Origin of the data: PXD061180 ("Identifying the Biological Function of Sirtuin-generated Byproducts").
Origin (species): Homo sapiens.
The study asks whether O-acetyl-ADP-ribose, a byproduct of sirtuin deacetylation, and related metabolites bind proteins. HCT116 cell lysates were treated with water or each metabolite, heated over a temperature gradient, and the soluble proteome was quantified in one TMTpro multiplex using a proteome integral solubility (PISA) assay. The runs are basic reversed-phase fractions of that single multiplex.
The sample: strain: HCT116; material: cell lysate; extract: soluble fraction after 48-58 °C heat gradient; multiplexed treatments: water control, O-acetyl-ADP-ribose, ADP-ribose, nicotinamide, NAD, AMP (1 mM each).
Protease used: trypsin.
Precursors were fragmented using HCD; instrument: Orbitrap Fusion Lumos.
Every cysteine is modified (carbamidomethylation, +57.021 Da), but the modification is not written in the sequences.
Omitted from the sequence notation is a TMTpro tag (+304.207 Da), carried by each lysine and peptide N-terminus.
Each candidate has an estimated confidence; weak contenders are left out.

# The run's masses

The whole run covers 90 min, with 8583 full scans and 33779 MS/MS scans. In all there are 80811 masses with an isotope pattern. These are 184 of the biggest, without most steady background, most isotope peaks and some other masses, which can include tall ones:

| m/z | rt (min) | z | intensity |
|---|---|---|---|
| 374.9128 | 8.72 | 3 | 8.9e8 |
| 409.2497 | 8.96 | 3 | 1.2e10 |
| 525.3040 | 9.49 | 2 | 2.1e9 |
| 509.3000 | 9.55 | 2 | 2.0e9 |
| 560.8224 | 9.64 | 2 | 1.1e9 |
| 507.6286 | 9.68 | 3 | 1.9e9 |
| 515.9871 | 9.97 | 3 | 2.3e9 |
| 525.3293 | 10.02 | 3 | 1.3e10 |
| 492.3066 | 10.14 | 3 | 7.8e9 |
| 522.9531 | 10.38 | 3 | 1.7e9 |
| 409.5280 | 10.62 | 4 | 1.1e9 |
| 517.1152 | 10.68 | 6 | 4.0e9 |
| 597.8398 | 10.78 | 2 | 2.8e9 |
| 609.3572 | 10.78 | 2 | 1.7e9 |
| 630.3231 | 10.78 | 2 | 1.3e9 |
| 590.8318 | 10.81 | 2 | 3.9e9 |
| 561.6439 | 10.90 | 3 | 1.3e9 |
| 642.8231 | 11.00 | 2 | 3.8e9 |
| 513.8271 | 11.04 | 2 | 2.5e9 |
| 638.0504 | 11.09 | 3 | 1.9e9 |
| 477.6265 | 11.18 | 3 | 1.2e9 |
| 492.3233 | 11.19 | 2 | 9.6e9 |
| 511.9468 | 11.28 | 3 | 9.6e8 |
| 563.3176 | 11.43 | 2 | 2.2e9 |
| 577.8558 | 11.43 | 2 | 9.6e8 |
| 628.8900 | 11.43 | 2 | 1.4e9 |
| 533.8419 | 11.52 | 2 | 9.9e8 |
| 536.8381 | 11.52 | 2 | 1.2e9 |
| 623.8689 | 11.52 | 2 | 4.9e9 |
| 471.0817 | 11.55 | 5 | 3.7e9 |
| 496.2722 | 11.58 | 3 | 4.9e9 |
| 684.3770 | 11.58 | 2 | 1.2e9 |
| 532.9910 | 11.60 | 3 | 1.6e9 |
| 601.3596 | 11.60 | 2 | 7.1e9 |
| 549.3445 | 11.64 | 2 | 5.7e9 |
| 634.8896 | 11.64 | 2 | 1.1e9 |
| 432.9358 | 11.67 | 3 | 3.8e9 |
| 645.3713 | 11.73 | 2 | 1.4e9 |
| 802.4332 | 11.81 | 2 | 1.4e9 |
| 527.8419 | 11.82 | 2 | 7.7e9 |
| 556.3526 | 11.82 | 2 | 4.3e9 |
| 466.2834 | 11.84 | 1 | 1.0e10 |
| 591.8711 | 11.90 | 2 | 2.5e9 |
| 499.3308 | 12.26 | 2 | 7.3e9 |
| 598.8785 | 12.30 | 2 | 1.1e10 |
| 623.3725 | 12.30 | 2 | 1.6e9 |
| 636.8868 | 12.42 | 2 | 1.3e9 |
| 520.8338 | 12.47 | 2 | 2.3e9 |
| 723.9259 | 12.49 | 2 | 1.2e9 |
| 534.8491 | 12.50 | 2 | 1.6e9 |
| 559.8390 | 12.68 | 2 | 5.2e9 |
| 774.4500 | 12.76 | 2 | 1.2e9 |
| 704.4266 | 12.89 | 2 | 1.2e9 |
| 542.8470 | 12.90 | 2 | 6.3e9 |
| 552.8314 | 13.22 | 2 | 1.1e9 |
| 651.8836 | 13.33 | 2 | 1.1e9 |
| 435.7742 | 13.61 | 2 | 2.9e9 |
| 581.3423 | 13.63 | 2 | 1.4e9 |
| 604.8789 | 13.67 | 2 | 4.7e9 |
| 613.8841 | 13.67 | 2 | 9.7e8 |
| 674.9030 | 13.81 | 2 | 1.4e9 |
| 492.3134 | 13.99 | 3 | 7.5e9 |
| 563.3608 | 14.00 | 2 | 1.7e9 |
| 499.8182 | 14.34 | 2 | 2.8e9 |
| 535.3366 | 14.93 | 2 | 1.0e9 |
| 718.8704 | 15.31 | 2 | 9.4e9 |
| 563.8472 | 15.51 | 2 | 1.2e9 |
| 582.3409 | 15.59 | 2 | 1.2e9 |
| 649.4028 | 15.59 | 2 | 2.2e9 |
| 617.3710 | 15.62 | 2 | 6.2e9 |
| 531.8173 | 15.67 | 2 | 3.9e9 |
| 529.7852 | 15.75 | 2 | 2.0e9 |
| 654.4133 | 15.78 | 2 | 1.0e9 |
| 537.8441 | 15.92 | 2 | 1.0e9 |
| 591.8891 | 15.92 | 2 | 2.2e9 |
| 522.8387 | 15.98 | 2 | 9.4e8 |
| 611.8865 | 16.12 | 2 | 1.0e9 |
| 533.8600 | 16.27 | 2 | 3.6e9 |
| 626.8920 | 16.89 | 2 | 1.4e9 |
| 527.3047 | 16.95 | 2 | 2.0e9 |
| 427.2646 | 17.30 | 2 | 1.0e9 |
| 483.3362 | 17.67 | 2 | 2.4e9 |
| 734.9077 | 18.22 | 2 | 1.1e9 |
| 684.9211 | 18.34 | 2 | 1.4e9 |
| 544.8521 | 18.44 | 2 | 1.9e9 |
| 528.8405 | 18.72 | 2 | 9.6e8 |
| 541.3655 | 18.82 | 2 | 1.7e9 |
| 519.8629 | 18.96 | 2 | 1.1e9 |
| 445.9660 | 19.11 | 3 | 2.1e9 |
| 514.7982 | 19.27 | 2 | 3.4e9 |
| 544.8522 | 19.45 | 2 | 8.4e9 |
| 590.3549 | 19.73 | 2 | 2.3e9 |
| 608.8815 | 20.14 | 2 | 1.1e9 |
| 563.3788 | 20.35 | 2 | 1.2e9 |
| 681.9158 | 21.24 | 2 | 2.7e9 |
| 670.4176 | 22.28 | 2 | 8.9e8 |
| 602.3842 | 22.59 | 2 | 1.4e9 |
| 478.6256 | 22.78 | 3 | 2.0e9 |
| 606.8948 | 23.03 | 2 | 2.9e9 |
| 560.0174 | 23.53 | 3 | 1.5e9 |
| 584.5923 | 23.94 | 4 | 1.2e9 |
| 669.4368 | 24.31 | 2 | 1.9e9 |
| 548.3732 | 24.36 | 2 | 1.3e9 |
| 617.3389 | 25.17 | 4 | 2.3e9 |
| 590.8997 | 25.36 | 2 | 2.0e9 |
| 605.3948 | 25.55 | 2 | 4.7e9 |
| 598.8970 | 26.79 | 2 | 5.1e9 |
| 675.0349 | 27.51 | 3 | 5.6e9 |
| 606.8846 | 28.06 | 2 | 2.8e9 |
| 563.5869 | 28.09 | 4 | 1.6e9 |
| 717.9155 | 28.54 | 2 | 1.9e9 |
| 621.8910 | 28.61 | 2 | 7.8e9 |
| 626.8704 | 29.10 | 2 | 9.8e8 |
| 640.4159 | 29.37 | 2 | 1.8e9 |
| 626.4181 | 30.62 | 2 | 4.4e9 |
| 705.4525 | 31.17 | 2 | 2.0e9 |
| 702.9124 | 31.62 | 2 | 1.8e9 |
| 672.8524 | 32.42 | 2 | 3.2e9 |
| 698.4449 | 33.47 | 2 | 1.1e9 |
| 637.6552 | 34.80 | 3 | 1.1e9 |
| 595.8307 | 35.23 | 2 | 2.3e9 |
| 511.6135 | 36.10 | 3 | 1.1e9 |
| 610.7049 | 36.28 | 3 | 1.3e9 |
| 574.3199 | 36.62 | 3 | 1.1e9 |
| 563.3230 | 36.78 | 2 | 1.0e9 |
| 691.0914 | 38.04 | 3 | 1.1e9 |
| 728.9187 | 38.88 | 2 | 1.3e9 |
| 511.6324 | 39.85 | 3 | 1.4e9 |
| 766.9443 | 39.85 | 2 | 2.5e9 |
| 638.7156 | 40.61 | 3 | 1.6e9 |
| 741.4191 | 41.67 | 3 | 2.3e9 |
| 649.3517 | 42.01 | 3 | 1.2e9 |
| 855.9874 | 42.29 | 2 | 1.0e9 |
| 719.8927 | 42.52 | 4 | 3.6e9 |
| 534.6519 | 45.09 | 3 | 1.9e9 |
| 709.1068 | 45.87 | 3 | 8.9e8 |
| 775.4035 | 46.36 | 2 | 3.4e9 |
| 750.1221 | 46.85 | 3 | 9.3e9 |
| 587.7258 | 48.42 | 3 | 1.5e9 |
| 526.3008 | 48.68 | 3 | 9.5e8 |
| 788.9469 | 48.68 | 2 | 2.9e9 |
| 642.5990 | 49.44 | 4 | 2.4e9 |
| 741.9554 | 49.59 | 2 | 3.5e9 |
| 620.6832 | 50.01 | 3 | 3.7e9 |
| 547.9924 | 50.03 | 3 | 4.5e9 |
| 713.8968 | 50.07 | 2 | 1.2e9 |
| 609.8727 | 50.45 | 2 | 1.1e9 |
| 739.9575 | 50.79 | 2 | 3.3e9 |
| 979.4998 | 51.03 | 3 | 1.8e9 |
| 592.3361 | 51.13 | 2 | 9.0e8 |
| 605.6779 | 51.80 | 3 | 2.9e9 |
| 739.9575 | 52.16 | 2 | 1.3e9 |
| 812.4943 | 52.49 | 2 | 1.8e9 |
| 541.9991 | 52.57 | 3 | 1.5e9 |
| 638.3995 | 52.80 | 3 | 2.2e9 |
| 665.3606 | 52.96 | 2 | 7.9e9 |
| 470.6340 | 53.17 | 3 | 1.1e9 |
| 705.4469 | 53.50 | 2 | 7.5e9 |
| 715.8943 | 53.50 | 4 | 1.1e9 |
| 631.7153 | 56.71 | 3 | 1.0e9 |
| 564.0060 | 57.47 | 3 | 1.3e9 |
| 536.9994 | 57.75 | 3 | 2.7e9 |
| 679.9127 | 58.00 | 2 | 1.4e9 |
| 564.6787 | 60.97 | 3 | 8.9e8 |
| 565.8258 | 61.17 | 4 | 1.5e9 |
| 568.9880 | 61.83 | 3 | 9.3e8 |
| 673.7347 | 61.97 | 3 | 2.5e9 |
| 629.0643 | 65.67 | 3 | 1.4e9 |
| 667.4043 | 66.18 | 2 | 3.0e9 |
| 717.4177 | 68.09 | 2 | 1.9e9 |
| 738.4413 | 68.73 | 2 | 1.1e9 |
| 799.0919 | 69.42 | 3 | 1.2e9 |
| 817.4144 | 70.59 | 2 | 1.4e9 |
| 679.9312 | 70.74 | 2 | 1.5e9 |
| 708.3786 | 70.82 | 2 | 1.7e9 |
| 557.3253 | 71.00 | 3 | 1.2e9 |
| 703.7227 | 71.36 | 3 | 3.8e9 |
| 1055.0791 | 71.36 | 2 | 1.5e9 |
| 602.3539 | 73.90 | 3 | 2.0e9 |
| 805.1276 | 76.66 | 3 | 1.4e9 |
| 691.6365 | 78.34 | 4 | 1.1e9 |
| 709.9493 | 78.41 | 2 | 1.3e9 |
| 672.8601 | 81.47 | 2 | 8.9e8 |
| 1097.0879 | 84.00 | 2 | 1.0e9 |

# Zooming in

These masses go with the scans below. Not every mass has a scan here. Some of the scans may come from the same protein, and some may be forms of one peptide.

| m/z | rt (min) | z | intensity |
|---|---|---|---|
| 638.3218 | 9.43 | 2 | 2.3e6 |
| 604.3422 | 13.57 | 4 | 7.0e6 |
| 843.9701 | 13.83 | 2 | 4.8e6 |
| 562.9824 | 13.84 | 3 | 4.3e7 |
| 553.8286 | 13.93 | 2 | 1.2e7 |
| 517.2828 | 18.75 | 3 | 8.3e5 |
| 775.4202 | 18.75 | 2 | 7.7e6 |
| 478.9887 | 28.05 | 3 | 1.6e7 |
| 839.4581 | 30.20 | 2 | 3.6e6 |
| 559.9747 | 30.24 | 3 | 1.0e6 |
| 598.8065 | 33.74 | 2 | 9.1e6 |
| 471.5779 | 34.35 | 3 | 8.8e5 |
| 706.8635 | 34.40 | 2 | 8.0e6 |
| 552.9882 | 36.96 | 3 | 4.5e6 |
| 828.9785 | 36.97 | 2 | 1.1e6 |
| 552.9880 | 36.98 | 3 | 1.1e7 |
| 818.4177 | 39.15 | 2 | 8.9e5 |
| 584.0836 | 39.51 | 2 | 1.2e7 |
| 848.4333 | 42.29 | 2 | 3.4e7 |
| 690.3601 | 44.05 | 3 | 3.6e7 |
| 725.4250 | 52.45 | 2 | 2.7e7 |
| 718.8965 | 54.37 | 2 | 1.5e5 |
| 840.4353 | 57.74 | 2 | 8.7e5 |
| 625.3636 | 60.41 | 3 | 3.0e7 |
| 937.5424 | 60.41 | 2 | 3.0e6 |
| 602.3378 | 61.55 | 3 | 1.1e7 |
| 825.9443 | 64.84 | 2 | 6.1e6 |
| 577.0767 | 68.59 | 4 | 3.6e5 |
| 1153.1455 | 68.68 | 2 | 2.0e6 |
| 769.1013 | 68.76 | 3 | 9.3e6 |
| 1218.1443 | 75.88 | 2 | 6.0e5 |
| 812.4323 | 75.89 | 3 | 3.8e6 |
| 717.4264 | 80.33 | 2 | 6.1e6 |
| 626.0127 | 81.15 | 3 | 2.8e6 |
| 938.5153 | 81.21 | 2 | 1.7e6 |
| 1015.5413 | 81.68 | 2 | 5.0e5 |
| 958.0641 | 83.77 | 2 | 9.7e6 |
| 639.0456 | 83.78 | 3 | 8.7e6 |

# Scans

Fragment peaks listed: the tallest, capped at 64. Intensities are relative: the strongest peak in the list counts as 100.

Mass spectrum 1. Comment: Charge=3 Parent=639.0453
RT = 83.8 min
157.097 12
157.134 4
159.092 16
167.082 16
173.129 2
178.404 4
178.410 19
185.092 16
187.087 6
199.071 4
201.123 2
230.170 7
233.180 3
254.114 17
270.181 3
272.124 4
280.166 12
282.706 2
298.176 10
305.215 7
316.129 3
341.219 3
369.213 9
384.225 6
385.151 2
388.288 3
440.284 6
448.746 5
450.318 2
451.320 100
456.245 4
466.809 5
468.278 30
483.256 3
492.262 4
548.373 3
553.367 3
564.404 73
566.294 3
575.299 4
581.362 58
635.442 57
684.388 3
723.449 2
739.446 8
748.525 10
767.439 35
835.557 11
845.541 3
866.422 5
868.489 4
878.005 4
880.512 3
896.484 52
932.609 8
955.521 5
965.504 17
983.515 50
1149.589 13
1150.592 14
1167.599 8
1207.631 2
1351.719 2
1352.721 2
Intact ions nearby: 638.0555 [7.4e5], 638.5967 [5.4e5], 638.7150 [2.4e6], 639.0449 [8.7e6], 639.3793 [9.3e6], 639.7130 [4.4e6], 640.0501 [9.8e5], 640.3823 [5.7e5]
Leading candidate: YLWESPSLAIK (prob. 99%)
From: Elongator complex protein 1 (ELP1, O95163)
Labelled peaks:
y1	451.320
y2	564.404
y2++	282.706
y3	635.442
y4	748.525
y5	835.557
y6	932.609
y6++	466.809
b1	468.278
b2	581.362
b3	767.439
b4	896.484
b5	983.515
b7	1167.599
b9	1351.719
b5-H2O	965.504
b7-H2O	1149.589
a1	440.284
a2	553.367
a3	739.446
a4	868.489
a5	955.521
int. SP-CO	157.097
int. SP-H2O	167.082
int. SL-CO	173.129
int. SP	185.092
int. SL	201.123
int. SPS-H2O	254.114
int. SPS	272.124
int. PSL-H2O	280.166
int. PSL	298.176
int. WE	316.129
int. PSLA	369.213
immonium W	159.092
cleaved tag	305.215
b7-H2O isotope	1150.592
b9 isotope	1352.721

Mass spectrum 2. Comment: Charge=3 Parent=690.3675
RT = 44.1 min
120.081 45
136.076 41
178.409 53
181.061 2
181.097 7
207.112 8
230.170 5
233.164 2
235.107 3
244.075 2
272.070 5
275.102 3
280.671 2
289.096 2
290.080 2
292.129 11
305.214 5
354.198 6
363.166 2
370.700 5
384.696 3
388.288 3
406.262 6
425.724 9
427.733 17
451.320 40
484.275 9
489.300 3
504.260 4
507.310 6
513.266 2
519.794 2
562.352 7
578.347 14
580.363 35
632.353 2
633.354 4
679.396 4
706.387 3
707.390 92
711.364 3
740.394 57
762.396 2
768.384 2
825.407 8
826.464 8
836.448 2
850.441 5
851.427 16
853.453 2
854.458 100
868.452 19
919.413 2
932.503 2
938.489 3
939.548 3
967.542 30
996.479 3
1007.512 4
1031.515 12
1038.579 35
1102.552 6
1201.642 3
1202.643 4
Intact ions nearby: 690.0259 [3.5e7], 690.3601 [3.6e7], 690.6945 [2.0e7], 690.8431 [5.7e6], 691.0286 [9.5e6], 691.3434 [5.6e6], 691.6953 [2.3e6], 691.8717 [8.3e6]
Leading candidate: TTAEFLAYQCEK (prob. 99%)
From: V-type proton ATPase subunit B, brain isoform (ATP6V1B2, P21281) (or a close relative)
Labelled peaks:
y1	451.320
y2	580.363
y3	740.394
y3++	370.700
y4	868.452
y5	1031.515
y6	1102.552
b1	406.262
b2	507.310
b3	578.347
b4	707.390
b5	854.458
b6	967.542
b7	1038.579
b8	1201.642
y2-H2O	562.352
y4-H2O	850.441
y4-NH3	851.427
y4-H2O++	425.724
b2-H2O	489.300
b5-H2O	836.448
a4	679.396
a5	826.464
a6	939.548
int. AY-CO	207.112
int. AY	235.107
int. CE-H2O	272.070
int. QC	289.096
int. CE	290.080
int. YQ	292.129
int. AYQ	363.166
immonium F	120.081
immonium Y	136.076
cleaved tag	305.214
b8 isotope	1202.643

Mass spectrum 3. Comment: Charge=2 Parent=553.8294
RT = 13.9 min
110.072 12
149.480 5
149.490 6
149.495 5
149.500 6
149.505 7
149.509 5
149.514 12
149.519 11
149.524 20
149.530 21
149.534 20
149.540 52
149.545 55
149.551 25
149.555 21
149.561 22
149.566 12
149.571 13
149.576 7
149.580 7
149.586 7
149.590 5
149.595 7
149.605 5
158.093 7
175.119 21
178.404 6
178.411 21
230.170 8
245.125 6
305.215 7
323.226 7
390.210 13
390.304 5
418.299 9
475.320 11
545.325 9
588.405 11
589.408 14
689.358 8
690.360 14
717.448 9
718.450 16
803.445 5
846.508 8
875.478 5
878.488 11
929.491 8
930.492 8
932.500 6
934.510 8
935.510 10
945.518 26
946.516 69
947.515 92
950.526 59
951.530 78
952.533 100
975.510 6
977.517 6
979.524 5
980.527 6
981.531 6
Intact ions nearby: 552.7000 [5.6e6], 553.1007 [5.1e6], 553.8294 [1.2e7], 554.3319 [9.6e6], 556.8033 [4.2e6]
Leading candidate: LGIEQSR (prob. 60%)
From: Casein kinase I isoform delta (CSNK1D, P48730) (or a close relative), if the peptide is right
Labelled peaks:
y1	175.119
y3	390.210
y6	689.358
b1	418.299
b2	475.320
b3	588.405
b4	717.448
y1-NH3	158.093
y2-NH3	245.125
a1	390.304
cleaved tag	305.215

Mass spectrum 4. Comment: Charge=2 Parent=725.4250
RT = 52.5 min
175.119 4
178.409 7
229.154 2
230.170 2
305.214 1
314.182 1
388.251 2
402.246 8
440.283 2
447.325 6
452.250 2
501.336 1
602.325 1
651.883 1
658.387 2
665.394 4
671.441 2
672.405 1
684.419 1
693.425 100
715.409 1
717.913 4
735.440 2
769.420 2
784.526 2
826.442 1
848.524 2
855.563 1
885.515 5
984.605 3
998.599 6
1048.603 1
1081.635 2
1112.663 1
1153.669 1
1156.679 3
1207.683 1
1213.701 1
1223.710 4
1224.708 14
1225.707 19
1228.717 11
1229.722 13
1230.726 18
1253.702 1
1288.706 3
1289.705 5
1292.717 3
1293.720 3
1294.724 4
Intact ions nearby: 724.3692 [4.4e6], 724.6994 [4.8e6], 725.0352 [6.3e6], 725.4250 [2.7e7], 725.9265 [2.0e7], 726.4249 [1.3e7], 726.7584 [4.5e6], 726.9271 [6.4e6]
Leading candidate: M(+15.99)IGLLAEAGVR (prob. 90%)
From: D-3-phosphoglycerate dehydrogenase (PHGDH, O43175)
Labelled peaks:
y1	175.119
y4	402.246
y6	602.325
y7	715.409
y9	885.515
y10	998.599
b1	452.250
b4	735.440
b5	848.524
b7	1048.603
y3-NH3	314.182
b2-CH4SO	501.336
b4-CH4SO	671.441
b5-CH4SO	784.526
b6-CH4SO	855.563
b7-CH4SO	984.605
b9-CH4SO	1112.663
prec-CH4SO++	693.425
cleaved tag	305.214

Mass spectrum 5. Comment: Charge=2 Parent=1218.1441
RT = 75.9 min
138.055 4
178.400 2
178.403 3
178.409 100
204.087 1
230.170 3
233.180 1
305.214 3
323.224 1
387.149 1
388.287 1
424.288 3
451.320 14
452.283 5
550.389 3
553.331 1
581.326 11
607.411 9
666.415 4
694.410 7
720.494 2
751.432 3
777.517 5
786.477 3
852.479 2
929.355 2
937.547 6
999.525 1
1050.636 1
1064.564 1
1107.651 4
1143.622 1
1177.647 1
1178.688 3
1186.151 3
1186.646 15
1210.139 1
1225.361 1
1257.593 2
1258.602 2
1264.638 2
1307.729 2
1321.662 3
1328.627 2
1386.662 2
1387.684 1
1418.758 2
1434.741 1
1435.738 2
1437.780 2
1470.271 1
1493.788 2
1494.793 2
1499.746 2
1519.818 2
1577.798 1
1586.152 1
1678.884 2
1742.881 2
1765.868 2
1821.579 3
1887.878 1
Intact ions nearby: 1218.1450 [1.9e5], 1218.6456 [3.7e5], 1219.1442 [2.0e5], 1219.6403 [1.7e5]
Leading candidate: FEIGTM(+15.99)EEAGICGLGVK (prob. 99%)
From: Gamma-taxilin (TXLNG, Q9NUQ3)
Labelled peaks:
y1	451.320
y2	550.389
y3	607.411
y4	720.494
y5	777.517
y6	937.547
y7	1050.636
y8	1107.651
y9	1178.688
y10	1307.729
b1	452.283
b2	581.326
b3	694.410
b4	751.432
b5	852.479
b8	1257.593
b9	1328.627
y11-H2O	1418.758
y12-CH4SO	1519.818
b7-CH4SO	1064.564
b9-CH4SO	1264.638
b10-CH4SO	1321.662
b11-CH4SO	1434.741
a1	424.288
a2	553.331
a3	666.415
prec-CH4SO++	1186.151
int. EEAG	387.149
cleaved tag	305.214
b8 isotope	1258.602

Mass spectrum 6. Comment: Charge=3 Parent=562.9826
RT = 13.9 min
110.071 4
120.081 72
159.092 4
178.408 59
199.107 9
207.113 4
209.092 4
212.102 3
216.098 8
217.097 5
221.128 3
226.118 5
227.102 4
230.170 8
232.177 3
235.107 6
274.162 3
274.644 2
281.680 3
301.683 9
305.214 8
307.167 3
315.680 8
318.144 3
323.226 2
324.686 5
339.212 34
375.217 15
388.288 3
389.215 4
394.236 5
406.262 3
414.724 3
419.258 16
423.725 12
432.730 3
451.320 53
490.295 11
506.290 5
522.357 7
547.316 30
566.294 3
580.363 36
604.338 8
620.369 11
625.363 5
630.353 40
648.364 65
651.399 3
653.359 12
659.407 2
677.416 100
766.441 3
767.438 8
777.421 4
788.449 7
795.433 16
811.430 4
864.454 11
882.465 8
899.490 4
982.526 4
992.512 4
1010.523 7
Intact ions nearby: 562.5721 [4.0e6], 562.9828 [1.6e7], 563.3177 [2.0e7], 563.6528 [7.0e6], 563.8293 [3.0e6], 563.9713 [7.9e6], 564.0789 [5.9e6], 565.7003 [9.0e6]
Leading candidate: NAGTFSQPEK (prob. 99%)
From: Mitotic checkpoint protein BUB3 (BUB3, O43684)
Labelled peaks:
y1	451.320
y2	580.363
y3	677.416
y3++	339.212
b1	419.258
b2	490.295
b3	547.316
b4	648.364
b5	795.433
b6	882.465
b7	1010.523
y2-H2O++	281.680
y3-H2O	659.407
y4-NH3	788.449
y4-H2O++	394.236
b4-H2O	630.353
b5-H2O	777.421
b6-H2O	864.454
b7-H2O	992.512
a4	620.369
a5	767.438
a7	982.526
int. PE-CO	199.107
int. FS-CO	207.113
int. PE-H2O	209.092
int. SQ	216.098
int. FS-H2O	217.097
int. QP	226.118
int. PE	227.102
int. FS	235.107
immonium F	120.081
cleaved tag	305.214

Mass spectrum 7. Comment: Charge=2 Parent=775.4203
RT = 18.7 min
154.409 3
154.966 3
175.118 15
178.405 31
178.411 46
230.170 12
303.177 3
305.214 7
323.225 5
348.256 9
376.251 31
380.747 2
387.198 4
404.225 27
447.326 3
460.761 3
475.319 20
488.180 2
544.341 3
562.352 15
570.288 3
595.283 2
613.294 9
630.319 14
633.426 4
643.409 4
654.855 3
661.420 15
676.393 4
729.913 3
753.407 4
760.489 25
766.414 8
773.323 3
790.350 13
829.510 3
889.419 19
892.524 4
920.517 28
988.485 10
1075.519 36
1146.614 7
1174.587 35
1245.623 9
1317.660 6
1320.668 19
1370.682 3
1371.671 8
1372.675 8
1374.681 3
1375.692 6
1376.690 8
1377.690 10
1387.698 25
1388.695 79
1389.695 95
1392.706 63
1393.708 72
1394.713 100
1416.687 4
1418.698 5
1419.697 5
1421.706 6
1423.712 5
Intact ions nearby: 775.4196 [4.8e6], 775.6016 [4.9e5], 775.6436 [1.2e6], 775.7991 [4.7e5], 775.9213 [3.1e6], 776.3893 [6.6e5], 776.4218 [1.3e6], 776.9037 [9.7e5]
Leading candidate: AVSVVCPETGAR (prob. 99%)
From: Elongator complex protein 1 (ELP1, O95163)
Labelled peaks:
y1	175.118
y3	303.177
y4	404.225
y6	630.319
y7	790.350
y8	889.419
y9	988.485
y10	1075.519
y11	1174.587
b1	376.251
b2	475.319
b3	562.352
b4	661.420
b5	760.489
b6	920.517
b8	1146.614
y4-NH3	387.198
y6-NH3	613.294
y7-NH3	773.323
b3-H2O	544.341
b4-H2O	643.409
a1	348.256
a2	447.326
a4	633.426
a6	892.524
prec-H2O++	766.414
int. CPET	488.180
cleaved tag	305.214

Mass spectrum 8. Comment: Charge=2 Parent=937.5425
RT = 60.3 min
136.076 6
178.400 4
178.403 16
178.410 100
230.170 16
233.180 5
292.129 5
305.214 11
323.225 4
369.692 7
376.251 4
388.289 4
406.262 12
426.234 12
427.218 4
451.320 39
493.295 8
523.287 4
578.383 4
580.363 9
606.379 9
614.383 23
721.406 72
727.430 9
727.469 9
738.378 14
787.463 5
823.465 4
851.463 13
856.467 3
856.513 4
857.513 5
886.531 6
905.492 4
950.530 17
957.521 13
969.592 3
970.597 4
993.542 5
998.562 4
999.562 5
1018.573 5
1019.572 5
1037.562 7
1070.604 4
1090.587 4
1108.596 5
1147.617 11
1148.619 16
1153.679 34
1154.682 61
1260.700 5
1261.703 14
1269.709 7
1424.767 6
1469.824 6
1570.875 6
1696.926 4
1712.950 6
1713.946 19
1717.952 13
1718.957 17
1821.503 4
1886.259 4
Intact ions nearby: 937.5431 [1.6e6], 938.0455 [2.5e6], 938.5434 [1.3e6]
Leading candidate: TSLDPSLEIYK (prob. 99%)
From: Coiled-coil domain-containing protein 134 (CCDC134, Q9H6E4)
Labelled peaks:
y1	451.320
y2	614.383
y3	727.469
y4	856.513
y5	969.592
y7	1153.679
b1	406.262
b2	493.295
b3	606.379
b4	721.406
b6	905.492
b7	1018.573
b8	1147.617
b9	1260.700
a3	578.383
int. PSLE	427.218
immonium Y	136.076
cleaved tag	305.214
y5 isotope	970.597
b7 isotope	1019.572
b8 isotope	1148.619

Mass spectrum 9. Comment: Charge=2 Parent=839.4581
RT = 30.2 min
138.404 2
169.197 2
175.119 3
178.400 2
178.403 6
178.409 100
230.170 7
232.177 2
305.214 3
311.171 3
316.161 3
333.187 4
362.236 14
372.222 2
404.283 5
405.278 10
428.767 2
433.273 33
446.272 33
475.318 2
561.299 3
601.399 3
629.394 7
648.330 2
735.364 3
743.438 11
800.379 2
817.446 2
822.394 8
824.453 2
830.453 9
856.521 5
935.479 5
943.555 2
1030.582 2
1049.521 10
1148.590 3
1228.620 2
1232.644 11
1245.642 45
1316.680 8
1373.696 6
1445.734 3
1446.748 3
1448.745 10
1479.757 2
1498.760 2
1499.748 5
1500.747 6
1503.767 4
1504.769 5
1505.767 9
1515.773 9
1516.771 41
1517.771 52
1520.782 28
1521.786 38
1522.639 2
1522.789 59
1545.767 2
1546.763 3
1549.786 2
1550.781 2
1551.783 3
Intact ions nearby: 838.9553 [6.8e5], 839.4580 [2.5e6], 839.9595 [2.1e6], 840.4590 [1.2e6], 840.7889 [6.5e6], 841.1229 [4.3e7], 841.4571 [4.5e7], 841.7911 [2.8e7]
Leading candidate: GAPVNISSSDLTGR (prob. 99%)
From: Casein kinase I isoform delta (CSNK1D, P48730)
Labelled peaks:
y1	175.119
y3	333.187
y4	446.272
y5	561.299
y6	648.330
y7	735.364
y8	822.394
y9	935.479
y10	1049.521
y11	1148.590
y12	1245.642
y13	1316.680
b1	362.236
b2	433.273
b4	629.394
b5	743.438
b6	856.521
b7	943.555
b8	1030.582
b10	1232.644
y3-NH3	316.161
y12-NH3	1228.620
a2	405.278
a4	601.399
prec-H2O++	830.453
int. PVN	311.171
cleaved tag	305.214

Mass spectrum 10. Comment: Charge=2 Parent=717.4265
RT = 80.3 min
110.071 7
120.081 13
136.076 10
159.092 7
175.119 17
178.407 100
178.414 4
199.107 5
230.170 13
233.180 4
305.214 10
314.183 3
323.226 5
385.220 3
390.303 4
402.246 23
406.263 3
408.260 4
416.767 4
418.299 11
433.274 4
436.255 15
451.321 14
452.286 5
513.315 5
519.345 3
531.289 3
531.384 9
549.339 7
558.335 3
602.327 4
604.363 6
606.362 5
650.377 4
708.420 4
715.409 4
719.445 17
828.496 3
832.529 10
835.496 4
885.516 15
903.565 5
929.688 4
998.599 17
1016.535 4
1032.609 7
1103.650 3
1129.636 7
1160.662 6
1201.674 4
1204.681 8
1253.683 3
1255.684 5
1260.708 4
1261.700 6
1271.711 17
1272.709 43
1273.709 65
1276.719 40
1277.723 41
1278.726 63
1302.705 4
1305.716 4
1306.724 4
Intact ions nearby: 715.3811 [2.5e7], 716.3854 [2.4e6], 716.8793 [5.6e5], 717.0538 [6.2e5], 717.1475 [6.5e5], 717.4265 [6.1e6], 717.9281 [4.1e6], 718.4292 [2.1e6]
Relative to scan 4, this peptide measures about 16.00 Da lighter. Recurring here: scan 4's y1, y4, y6, y7, y9 and y10. Shifted by that mass: that scan's b1 to 436.255, b4 to 719.445, b5 to 832.529, b7 to 1032.609.
Leading candidate: MIGLLAEAGVR (prob. 99%)
From: D-3-phosphoglycerate dehydrogenase (PHGDH, O43175)
Labelled peaks:
y1	175.119
y4	402.246
y5	531.289
y6	602.327
y7	715.409
y8	828.496
y9	885.516
y10	998.599
b1	436.255
b2	549.339
b3	606.362
b4	719.445
b5	832.529
b6	903.565
b7	1032.609
b8	1103.650
b9	1160.662
y3-NH3	314.183
y4-NH3	385.220
a1	408.260
prec-H2O++	708.420
cleaved tag	305.214

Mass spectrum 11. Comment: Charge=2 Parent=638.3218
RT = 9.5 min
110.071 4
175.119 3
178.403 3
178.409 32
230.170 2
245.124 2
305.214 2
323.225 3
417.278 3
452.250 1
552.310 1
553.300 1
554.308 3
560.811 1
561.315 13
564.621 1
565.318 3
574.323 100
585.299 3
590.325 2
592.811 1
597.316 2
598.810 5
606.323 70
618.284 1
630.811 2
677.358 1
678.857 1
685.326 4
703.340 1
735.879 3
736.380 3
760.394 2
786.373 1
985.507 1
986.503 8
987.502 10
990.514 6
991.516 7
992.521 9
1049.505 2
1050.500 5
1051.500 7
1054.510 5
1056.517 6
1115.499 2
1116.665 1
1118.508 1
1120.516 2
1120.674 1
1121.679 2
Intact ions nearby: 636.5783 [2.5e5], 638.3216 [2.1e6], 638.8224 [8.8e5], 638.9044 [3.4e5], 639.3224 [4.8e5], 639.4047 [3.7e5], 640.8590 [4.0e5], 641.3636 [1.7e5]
Leading candidate: M(+15.99)M(+15.99)SLSQSR (prob. 90%)
From: Receptor-interacting serine/threonine-protein kinase 2 (RIPK2, O43353)
Labelled peaks:
y1	175.119
y5	590.325
y6	677.358
b1	452.250
y2-NH3	245.124
y7-CH4SO	760.394
prec-CH4SO++	606.323
cleaved tag	305.214

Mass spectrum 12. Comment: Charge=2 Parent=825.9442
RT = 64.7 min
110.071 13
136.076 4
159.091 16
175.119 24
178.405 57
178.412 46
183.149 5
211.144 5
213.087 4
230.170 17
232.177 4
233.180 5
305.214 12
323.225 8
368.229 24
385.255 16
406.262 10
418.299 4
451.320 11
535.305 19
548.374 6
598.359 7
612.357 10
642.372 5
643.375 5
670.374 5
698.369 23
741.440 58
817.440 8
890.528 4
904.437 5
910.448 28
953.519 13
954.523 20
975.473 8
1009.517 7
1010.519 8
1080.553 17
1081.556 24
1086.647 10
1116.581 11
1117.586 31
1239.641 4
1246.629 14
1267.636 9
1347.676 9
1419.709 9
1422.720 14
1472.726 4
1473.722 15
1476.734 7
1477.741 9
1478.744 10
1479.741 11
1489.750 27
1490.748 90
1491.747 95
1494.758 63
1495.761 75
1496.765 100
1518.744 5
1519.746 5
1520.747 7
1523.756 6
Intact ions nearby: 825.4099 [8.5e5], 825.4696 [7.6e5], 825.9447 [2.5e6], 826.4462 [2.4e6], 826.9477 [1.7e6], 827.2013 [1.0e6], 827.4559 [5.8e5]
Leading candidate: TEYPDVAWPLR (prob. 99%)
From: Receptor-interacting serine/threonine-protein kinase 2 (RIPK2, O43353)
Labelled peaks:
y1	175.119
y3	385.255
y5	642.372
y6	741.440
y8	953.519
y9	1116.581
b1	406.262
b2	535.305
b3	698.369
b5	910.448
b6	1009.517
b7	1080.553
y3-NH3	368.229
a3	670.374
immonium Y	136.076
immonium W	159.091
cleaved tag	305.214
b6 isotope	1010.519

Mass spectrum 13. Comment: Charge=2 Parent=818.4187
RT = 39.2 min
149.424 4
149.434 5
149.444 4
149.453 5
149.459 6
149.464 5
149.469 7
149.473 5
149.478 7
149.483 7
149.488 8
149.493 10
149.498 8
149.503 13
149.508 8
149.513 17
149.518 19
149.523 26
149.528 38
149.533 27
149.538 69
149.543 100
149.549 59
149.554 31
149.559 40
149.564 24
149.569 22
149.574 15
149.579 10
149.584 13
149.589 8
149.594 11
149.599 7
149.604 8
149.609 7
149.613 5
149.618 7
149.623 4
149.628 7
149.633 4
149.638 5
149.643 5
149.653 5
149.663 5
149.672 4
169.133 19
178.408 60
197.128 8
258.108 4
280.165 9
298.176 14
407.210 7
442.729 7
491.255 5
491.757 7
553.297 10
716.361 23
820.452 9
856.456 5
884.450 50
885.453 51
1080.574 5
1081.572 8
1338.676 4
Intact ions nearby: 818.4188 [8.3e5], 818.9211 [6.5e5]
Leading candidate: TM(+15.99)YPAPVTSSVY (prob. 45%)
From: Elongator complex protein 1 (ELP1, O95163), if the peptide is right
Labelled peaks:
b2	553.297
b3	716.361
b5	884.450
b7	1080.574
b5-CH4SO	820.452
a5	856.456
b5 isotope	885.453

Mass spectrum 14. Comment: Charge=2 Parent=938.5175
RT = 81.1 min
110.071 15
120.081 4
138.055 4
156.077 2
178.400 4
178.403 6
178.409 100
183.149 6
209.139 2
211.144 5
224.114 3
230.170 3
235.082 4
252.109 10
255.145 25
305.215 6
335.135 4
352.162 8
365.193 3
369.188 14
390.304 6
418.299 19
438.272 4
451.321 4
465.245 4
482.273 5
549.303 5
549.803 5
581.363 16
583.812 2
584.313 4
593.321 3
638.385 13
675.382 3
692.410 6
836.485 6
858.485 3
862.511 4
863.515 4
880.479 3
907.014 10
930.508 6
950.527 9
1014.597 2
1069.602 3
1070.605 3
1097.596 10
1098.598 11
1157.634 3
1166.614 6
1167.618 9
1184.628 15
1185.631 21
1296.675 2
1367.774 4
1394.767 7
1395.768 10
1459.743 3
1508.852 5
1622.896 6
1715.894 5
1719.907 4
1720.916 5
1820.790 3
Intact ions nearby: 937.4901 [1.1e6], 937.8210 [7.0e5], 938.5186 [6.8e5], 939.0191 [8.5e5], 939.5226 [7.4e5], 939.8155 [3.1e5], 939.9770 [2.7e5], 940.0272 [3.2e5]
Leading candidate: LYGPTNFSPIINHV (prob. 99%)
From: Copine-3 (CPNE3, O75131)
Labelled peaks:
y2	255.145
y3	369.188
y4	482.273
y6	692.410
b1	418.299
b2	581.363
b3	638.385
b5	836.485
b6	950.527
b7	1097.596
b8	1184.628
b10	1394.767
y3-NH3	352.162
y4-NH3	465.245
y6-NH3	675.382
b8-H2O	1166.614
a1	390.304
a7	1069.602
int. INH	365.193
int. PIIN	438.272
immonium H	110.071
immonium F	120.081
cleaved tag	305.215
a7 isotope	1070.605
b7 isotope	1098.598
b8 isotope	1185.631
b10 isotope	1395.768

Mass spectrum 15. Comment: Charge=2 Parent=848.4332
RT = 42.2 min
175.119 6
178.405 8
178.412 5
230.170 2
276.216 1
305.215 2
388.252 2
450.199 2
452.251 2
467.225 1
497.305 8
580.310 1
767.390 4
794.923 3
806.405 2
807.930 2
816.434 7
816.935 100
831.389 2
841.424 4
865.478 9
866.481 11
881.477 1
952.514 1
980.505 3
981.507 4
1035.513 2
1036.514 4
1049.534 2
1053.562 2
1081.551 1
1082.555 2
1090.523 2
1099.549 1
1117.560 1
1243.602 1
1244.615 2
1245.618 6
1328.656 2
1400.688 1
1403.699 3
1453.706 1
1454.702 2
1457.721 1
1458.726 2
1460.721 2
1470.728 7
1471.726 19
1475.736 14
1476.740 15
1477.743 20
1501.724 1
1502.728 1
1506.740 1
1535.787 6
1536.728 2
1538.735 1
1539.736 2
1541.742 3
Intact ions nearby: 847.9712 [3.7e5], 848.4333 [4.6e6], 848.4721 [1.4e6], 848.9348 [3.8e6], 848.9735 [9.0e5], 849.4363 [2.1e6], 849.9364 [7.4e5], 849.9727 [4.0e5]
Leading candidate: M(+15.99)YTDLATIYER (prob. 90%)
From: V-type proton ATPase subunit B, brain isoform (ATP6V1B2, P21281) (or a close relative)
Labelled peaks:
y1	175.119
y3	467.225
y4	580.310
y7	865.478
y8	980.505
y9	1081.551
y10	1244.615
b1	452.251
b4	831.389
y3-NH3	450.199
b4-CH4SO	767.390
prec-CH4SO++	816.434
cleaved tag	305.215

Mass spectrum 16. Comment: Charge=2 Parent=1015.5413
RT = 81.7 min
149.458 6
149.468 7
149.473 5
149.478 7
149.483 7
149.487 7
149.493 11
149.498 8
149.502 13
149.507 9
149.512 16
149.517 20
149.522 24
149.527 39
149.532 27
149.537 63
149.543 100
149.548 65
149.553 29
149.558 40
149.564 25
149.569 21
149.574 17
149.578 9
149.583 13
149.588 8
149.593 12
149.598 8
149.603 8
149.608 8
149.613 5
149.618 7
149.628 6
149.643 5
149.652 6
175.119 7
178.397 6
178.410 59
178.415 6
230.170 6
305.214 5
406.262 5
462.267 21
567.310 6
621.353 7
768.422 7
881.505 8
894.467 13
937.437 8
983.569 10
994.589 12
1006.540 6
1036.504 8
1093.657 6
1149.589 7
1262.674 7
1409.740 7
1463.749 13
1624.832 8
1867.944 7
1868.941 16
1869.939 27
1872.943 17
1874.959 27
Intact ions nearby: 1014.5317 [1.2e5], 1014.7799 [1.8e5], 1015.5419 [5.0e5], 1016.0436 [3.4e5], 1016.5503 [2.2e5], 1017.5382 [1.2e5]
Leading candidate: TSQFLLVSSWDTSVR (prob. 85%)
From: Mitotic checkpoint protein BUB3 (BUB3, O43684)
Labelled peaks:
y1	175.119
y4	462.267
y8	937.437
y9	1036.504
y10	1149.589
y11	1262.674
y12	1409.740
y14	1624.832
b1	406.262
b3	621.353
b4	768.422
b5	881.505
b6	994.589
b7	1093.657
prec-H2O++	1006.540
cleaved tag	305.214

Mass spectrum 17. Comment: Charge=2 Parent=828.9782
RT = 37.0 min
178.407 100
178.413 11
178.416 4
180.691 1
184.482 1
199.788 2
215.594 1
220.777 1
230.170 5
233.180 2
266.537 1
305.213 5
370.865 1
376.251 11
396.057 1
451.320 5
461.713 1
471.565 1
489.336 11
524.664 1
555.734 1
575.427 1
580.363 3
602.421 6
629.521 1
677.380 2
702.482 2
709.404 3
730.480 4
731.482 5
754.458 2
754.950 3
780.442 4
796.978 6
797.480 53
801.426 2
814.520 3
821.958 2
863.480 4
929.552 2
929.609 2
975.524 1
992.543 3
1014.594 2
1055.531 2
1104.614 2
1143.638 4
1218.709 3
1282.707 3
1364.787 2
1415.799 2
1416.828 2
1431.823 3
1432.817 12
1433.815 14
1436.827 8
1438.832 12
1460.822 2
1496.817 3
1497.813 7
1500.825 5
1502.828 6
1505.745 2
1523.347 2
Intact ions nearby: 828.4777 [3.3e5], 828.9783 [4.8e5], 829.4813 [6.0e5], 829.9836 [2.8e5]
Leading candidate: ALLQM(+15.99)AEEK (prob. 90%)
From: Gamma-taxilin (TXLNG, Q9NUQ3)
Labelled peaks:
y1	451.320
y2	580.363
y3	709.404
y4	780.442
y6	1055.531
b1	376.251
b2	489.336
b3	602.421
b4	730.480
y5-CH4SO	863.480
a4	702.482
prec-CH4SO++	796.978
cleaved tag	305.213

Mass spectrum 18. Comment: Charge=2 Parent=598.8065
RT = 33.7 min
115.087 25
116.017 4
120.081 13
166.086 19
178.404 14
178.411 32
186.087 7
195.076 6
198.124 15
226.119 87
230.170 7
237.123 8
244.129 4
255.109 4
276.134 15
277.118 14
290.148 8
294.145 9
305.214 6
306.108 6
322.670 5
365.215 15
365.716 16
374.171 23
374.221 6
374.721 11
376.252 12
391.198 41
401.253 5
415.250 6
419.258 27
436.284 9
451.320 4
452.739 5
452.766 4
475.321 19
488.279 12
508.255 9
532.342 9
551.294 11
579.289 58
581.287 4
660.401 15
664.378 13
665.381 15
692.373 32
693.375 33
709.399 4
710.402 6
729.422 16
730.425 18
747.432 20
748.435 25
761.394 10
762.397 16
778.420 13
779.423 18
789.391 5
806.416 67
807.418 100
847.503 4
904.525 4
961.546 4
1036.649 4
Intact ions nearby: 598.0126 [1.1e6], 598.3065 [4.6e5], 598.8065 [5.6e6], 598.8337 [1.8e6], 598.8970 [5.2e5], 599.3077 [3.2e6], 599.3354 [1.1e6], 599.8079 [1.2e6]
Leading candidate: NCLNPQF (prob. 99%)
From: Copine-3 (CPNE3, O75131)
Labelled peaks:
y1	166.086
y2	294.145
y3	391.198
b1	419.258
b2	579.289
b3	692.373
b4	806.416
y2-H2O	276.134
y2-NH3	277.118
y3-NH3	374.171
b4-NH3	789.391
a2	551.294
a3	664.378
a4	778.420
immonium F	120.081
cleaved tag	305.214

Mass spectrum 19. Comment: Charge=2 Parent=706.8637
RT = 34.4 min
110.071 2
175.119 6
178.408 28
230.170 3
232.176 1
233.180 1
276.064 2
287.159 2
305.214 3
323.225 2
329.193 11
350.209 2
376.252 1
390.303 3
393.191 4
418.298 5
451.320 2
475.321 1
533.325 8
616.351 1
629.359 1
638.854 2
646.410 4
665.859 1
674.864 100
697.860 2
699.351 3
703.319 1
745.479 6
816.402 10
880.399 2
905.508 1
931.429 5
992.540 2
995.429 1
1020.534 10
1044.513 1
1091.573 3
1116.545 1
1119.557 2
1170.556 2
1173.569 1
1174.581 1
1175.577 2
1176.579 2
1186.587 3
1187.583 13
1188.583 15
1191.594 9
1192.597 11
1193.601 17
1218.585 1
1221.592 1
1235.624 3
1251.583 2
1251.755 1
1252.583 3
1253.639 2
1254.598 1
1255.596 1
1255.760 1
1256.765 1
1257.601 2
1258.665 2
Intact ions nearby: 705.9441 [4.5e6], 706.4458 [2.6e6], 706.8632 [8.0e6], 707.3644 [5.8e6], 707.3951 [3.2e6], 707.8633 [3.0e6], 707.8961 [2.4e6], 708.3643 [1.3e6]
Leading candidate: IDLVCDAM(+15.99)R (prob. 99%)
From: Elongator complex protein 1 (ELP1, O95163)
Labelled peaks:
y1	175.119
y3	393.191
y7	880.399
y8	995.429
b1	418.298
b2	533.325
b3	646.410
b4	745.479
b5	905.508
b6	1020.534
b7	1091.573
y3-CH4SO	329.193
y6-CH4SO	703.319
y7-CH4SO	816.402
y8-CH4SO	931.429
a1	390.303
a6	992.540
prec-CH4SO++	674.864
prec-H2O++	697.860
cleaved tag	305.214

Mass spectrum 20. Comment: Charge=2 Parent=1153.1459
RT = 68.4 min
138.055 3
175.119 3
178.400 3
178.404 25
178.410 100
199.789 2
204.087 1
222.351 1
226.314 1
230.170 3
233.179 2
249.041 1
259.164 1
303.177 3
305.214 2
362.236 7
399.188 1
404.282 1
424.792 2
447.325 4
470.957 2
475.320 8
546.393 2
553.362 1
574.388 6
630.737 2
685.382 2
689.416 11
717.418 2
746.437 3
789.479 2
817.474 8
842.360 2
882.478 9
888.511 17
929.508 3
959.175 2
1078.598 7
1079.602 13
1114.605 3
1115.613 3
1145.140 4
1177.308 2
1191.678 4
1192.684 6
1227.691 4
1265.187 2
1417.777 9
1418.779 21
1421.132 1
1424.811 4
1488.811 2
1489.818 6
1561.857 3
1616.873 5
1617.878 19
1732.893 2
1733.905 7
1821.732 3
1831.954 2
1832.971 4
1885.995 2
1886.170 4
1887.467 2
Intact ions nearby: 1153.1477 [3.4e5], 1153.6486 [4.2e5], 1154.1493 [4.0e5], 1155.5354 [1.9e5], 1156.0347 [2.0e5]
Leading candidate: GIVN(+0.98)GAAPELPVPTGGPAVGAR (prob. 99%)
From: V-type proton ATPase subunit B, brain isoform (ATP6V1B2, P21281)
Labelled peaks:
y1	175.119
y3	303.177
y10	882.478
y12	1078.598
y13	1191.678
y15	1417.777
y16	1488.811
y18	1616.873
b1	362.236
b2	475.320
b3	574.388
b4	689.416
b5	746.437
b6	817.474
b7	888.511
b9	1114.605
b10	1227.691
a2	447.325
a3	546.393
a6	789.479
cleaved tag	305.214
b9 isotope	1115.613
y13 isotope	1192.684

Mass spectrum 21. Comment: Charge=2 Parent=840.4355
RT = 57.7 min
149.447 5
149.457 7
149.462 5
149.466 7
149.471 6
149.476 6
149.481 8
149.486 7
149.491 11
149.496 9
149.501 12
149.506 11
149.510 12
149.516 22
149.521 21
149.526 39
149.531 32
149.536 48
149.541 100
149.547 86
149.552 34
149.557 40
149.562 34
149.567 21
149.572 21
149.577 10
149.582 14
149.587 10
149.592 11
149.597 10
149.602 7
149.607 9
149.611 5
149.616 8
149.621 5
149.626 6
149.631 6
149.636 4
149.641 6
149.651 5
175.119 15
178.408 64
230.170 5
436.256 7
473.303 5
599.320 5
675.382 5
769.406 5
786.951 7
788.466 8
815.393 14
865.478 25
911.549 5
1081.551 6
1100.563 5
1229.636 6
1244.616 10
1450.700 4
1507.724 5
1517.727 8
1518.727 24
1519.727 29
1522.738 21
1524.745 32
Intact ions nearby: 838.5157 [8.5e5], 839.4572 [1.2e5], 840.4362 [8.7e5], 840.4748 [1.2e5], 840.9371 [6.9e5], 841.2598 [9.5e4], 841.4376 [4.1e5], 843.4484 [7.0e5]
Against scan 15, the neutral mass is about 16.00 Da lighter. Shared peaks include scan 15's y1, y7, y9 and y10. Moved by the same mass: scan 15's b1 to 436.256, b4 to 815.393.
Leading candidate: MYTDLATIYER (prob. 75%)
From: V-type proton ATPase subunit B, brain isoform (ATP6V1B2, P21281) (or a close relative), if the peptide is right
Labelled peaks:
y1	175.119
y7	865.478
y9	1081.551
y10	1244.616
b1	436.256
b2	599.320
b4	815.393
b7	1100.563

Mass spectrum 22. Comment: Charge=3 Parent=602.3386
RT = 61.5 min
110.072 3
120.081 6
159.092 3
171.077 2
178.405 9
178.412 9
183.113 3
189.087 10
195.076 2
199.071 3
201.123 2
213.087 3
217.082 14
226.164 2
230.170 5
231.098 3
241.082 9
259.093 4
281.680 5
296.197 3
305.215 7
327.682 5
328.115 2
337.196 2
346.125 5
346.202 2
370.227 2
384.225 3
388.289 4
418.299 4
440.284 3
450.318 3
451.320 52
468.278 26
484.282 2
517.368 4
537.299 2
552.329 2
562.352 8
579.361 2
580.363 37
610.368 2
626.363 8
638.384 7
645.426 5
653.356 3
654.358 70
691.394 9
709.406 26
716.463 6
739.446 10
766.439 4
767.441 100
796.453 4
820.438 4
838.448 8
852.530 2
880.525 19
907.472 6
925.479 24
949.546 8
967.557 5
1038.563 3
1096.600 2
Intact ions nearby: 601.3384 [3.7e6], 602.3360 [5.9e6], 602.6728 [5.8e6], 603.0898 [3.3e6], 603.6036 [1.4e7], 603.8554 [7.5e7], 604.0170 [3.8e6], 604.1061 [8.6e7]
Leading candidate: YWLISEEEK (prob. 99%)
From: F-box only protein 3 (FBXO3, Q9UK99)
Labelled peaks:
y1	451.320
y1++	226.164
y2	580.363
y3	709.406
y4	838.448
y5	925.479
y6	1038.563
b1	468.278
b2	654.358
b3	767.441
b4	880.525
b5	967.557
b6	1096.600
y2-H2O	562.352
y2-H2O++	281.680
y3-H2O	691.394
y3-H2O++	346.202
y4-H2O	820.438
y5-H2O	907.472
b5-H2O	949.546
a1	440.284
a2	626.363
a3	739.446
a4	852.530
int. IS-H2O	183.113
int. SE-CO	189.087
int. SE-H2O	199.071
int. IS	201.123
int. SE	217.082
int. EE-CO	231.098
int. EE-H2O	241.082
int. EE	259.093
int. SEE-H2O	328.115
int. SEE	346.125
immonium W	159.092
cleaved tag	305.215

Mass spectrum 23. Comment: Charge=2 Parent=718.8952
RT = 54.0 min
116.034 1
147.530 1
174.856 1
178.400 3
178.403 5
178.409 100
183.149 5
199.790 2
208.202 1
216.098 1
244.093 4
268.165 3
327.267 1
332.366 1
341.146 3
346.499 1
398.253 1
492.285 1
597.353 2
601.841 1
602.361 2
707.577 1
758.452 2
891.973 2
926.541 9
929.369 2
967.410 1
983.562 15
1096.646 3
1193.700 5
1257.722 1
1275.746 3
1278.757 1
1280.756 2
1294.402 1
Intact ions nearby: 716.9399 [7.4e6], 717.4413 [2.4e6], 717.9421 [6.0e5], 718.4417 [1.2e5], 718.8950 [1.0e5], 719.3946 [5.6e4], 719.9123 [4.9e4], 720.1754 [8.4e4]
Leading candidate: none found

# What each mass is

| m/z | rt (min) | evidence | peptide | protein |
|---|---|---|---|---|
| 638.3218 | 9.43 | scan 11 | M(+15.99)M(+15.99)SLSQSR | RIPK2 |
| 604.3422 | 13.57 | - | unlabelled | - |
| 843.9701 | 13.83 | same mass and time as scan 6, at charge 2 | NAGTFSQPEK | BUB3 |
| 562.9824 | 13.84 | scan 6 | NAGTFSQPEK | BUB3 |
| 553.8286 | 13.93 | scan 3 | LGIEQSR (uncertain) | CSNK1D (or a close relative), if the peptide is right |
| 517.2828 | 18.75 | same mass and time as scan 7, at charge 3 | AVSVVCPETGAR | ELP1 |
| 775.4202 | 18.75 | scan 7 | AVSVVCPETGAR | ELP1 |
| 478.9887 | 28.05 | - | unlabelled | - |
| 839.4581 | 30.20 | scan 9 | GAPVNISSSDLTGR | CSNK1D |
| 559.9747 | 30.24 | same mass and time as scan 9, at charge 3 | GAPVNISSSDLTGR | CSNK1D |
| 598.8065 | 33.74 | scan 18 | NCLNPQF | CPNE3 |
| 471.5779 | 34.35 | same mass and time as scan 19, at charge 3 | IDLVCDAM(+15.99)R | ELP1 |
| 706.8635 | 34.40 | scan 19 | IDLVCDAM(+15.99)R | ELP1 |
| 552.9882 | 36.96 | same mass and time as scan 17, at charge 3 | ALLQM(+15.99)AEEK | TXLNG |
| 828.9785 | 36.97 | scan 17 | ALLQM(+15.99)AEEK | TXLNG |
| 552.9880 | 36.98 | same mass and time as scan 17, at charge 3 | ALLQM(+15.99)AEEK | TXLNG |
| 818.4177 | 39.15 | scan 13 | TM(+15.99)YPAPVTSSVY (only a guess) | ELP1, if the peptide is right |
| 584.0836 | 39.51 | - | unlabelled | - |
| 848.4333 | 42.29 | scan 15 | M(+15.99)YTDLATIYER | ATP6V1B2 (or a close relative) |
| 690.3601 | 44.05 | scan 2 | TTAEFLAYQCEK | ATP6V1B2 (or a close relative) |
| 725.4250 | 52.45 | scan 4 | M(+15.99)IGLLAEAGVR | PHGDH |
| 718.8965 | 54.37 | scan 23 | unlabelled | - |
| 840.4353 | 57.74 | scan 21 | MYTDLATIYER (uncertain) | ATP6V1B2 (or a close relative), if the peptide is right |
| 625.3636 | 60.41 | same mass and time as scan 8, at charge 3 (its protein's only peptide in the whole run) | TSLDPSLEIYK | CCDC134 (rests on one peptide) |
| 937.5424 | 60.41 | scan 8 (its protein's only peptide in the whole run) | TSLDPSLEIYK | CCDC134 (rests on one peptide) |
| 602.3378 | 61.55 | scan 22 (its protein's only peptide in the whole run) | YWLISEEEK | FBXO3 (rests on one peptide) |
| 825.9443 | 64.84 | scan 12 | TEYPDVAWPLR | RIPK2 |
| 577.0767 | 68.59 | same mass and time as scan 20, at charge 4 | GIVN(+0.98)GAAPELPVPTGGPAVGAR | ATP6V1B2 |
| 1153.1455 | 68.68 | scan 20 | GIVN(+0.98)GAAPELPVPTGGPAVGAR | ATP6V1B2 |
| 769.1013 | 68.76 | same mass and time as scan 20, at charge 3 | GIVN(+0.98)GAAPELPVPTGGPAVGAR | ATP6V1B2 |
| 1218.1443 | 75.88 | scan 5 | FEIGTM(+15.99)EEAGICGLGVK | TXLNG |
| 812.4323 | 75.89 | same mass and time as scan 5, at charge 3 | FEIGTM(+15.99)EEAGICGLGVK | TXLNG |
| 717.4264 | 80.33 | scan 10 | MIGLLAEAGVR | PHGDH |
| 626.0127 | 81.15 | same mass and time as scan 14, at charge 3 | LYGPTNFSPIINHV | CPNE3 |
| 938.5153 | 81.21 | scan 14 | LYGPTNFSPIINHV | CPNE3 |
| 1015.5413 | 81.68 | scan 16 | TSQFLLVSSWDTSVR | BUB3 |
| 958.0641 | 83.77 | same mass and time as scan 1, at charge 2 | YLWESPSLAIK | ELP1 |
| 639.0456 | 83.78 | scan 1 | YLWESPSLAIK | ELP1 |

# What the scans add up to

- Scans 1, 7 and 19: 3 peptides of Elongator complex protein 1 (ELP1, O95163). These scans cover residues 208-219, 581-591 and 816-824 of its 1332 residues. Scan 13 may belong here too.
- Scans 2, 15 and 20: 3 peptides of V-type proton ATPase subunit B, brain isoform (ATP6V1B2, P21281). These scans cover residues 8-29, 280-291 and 327-337 of its 511 residues. 2 of the peptides could also come from a close relative. Scan 21 may belong here too.
- Scans 5 and 17: 2 peptides of Gamma-taxilin (TXLNG, Q9NUQ3). These scans cover residues 35-51 and 409-417 of its 528 residues.
- Scans 6 and 16: 2 peptides of Mitotic checkpoint protein BUB3 (BUB3, O43684). These scans cover residues 26-40 and 130-139 of its 328 residues.
- Scans 11 and 12: 2 peptides of Receptor-interacting serine/threonine-protein kinase 2 (RIPK2, O43353). These scans cover residues 111-121 and 172-179 of its 540 residues.
- Scans 14 and 18: 2 peptides of Copine-3 (CPNE3, O75131). These scans cover residues 53-59 and 391-404 of its 537 residues.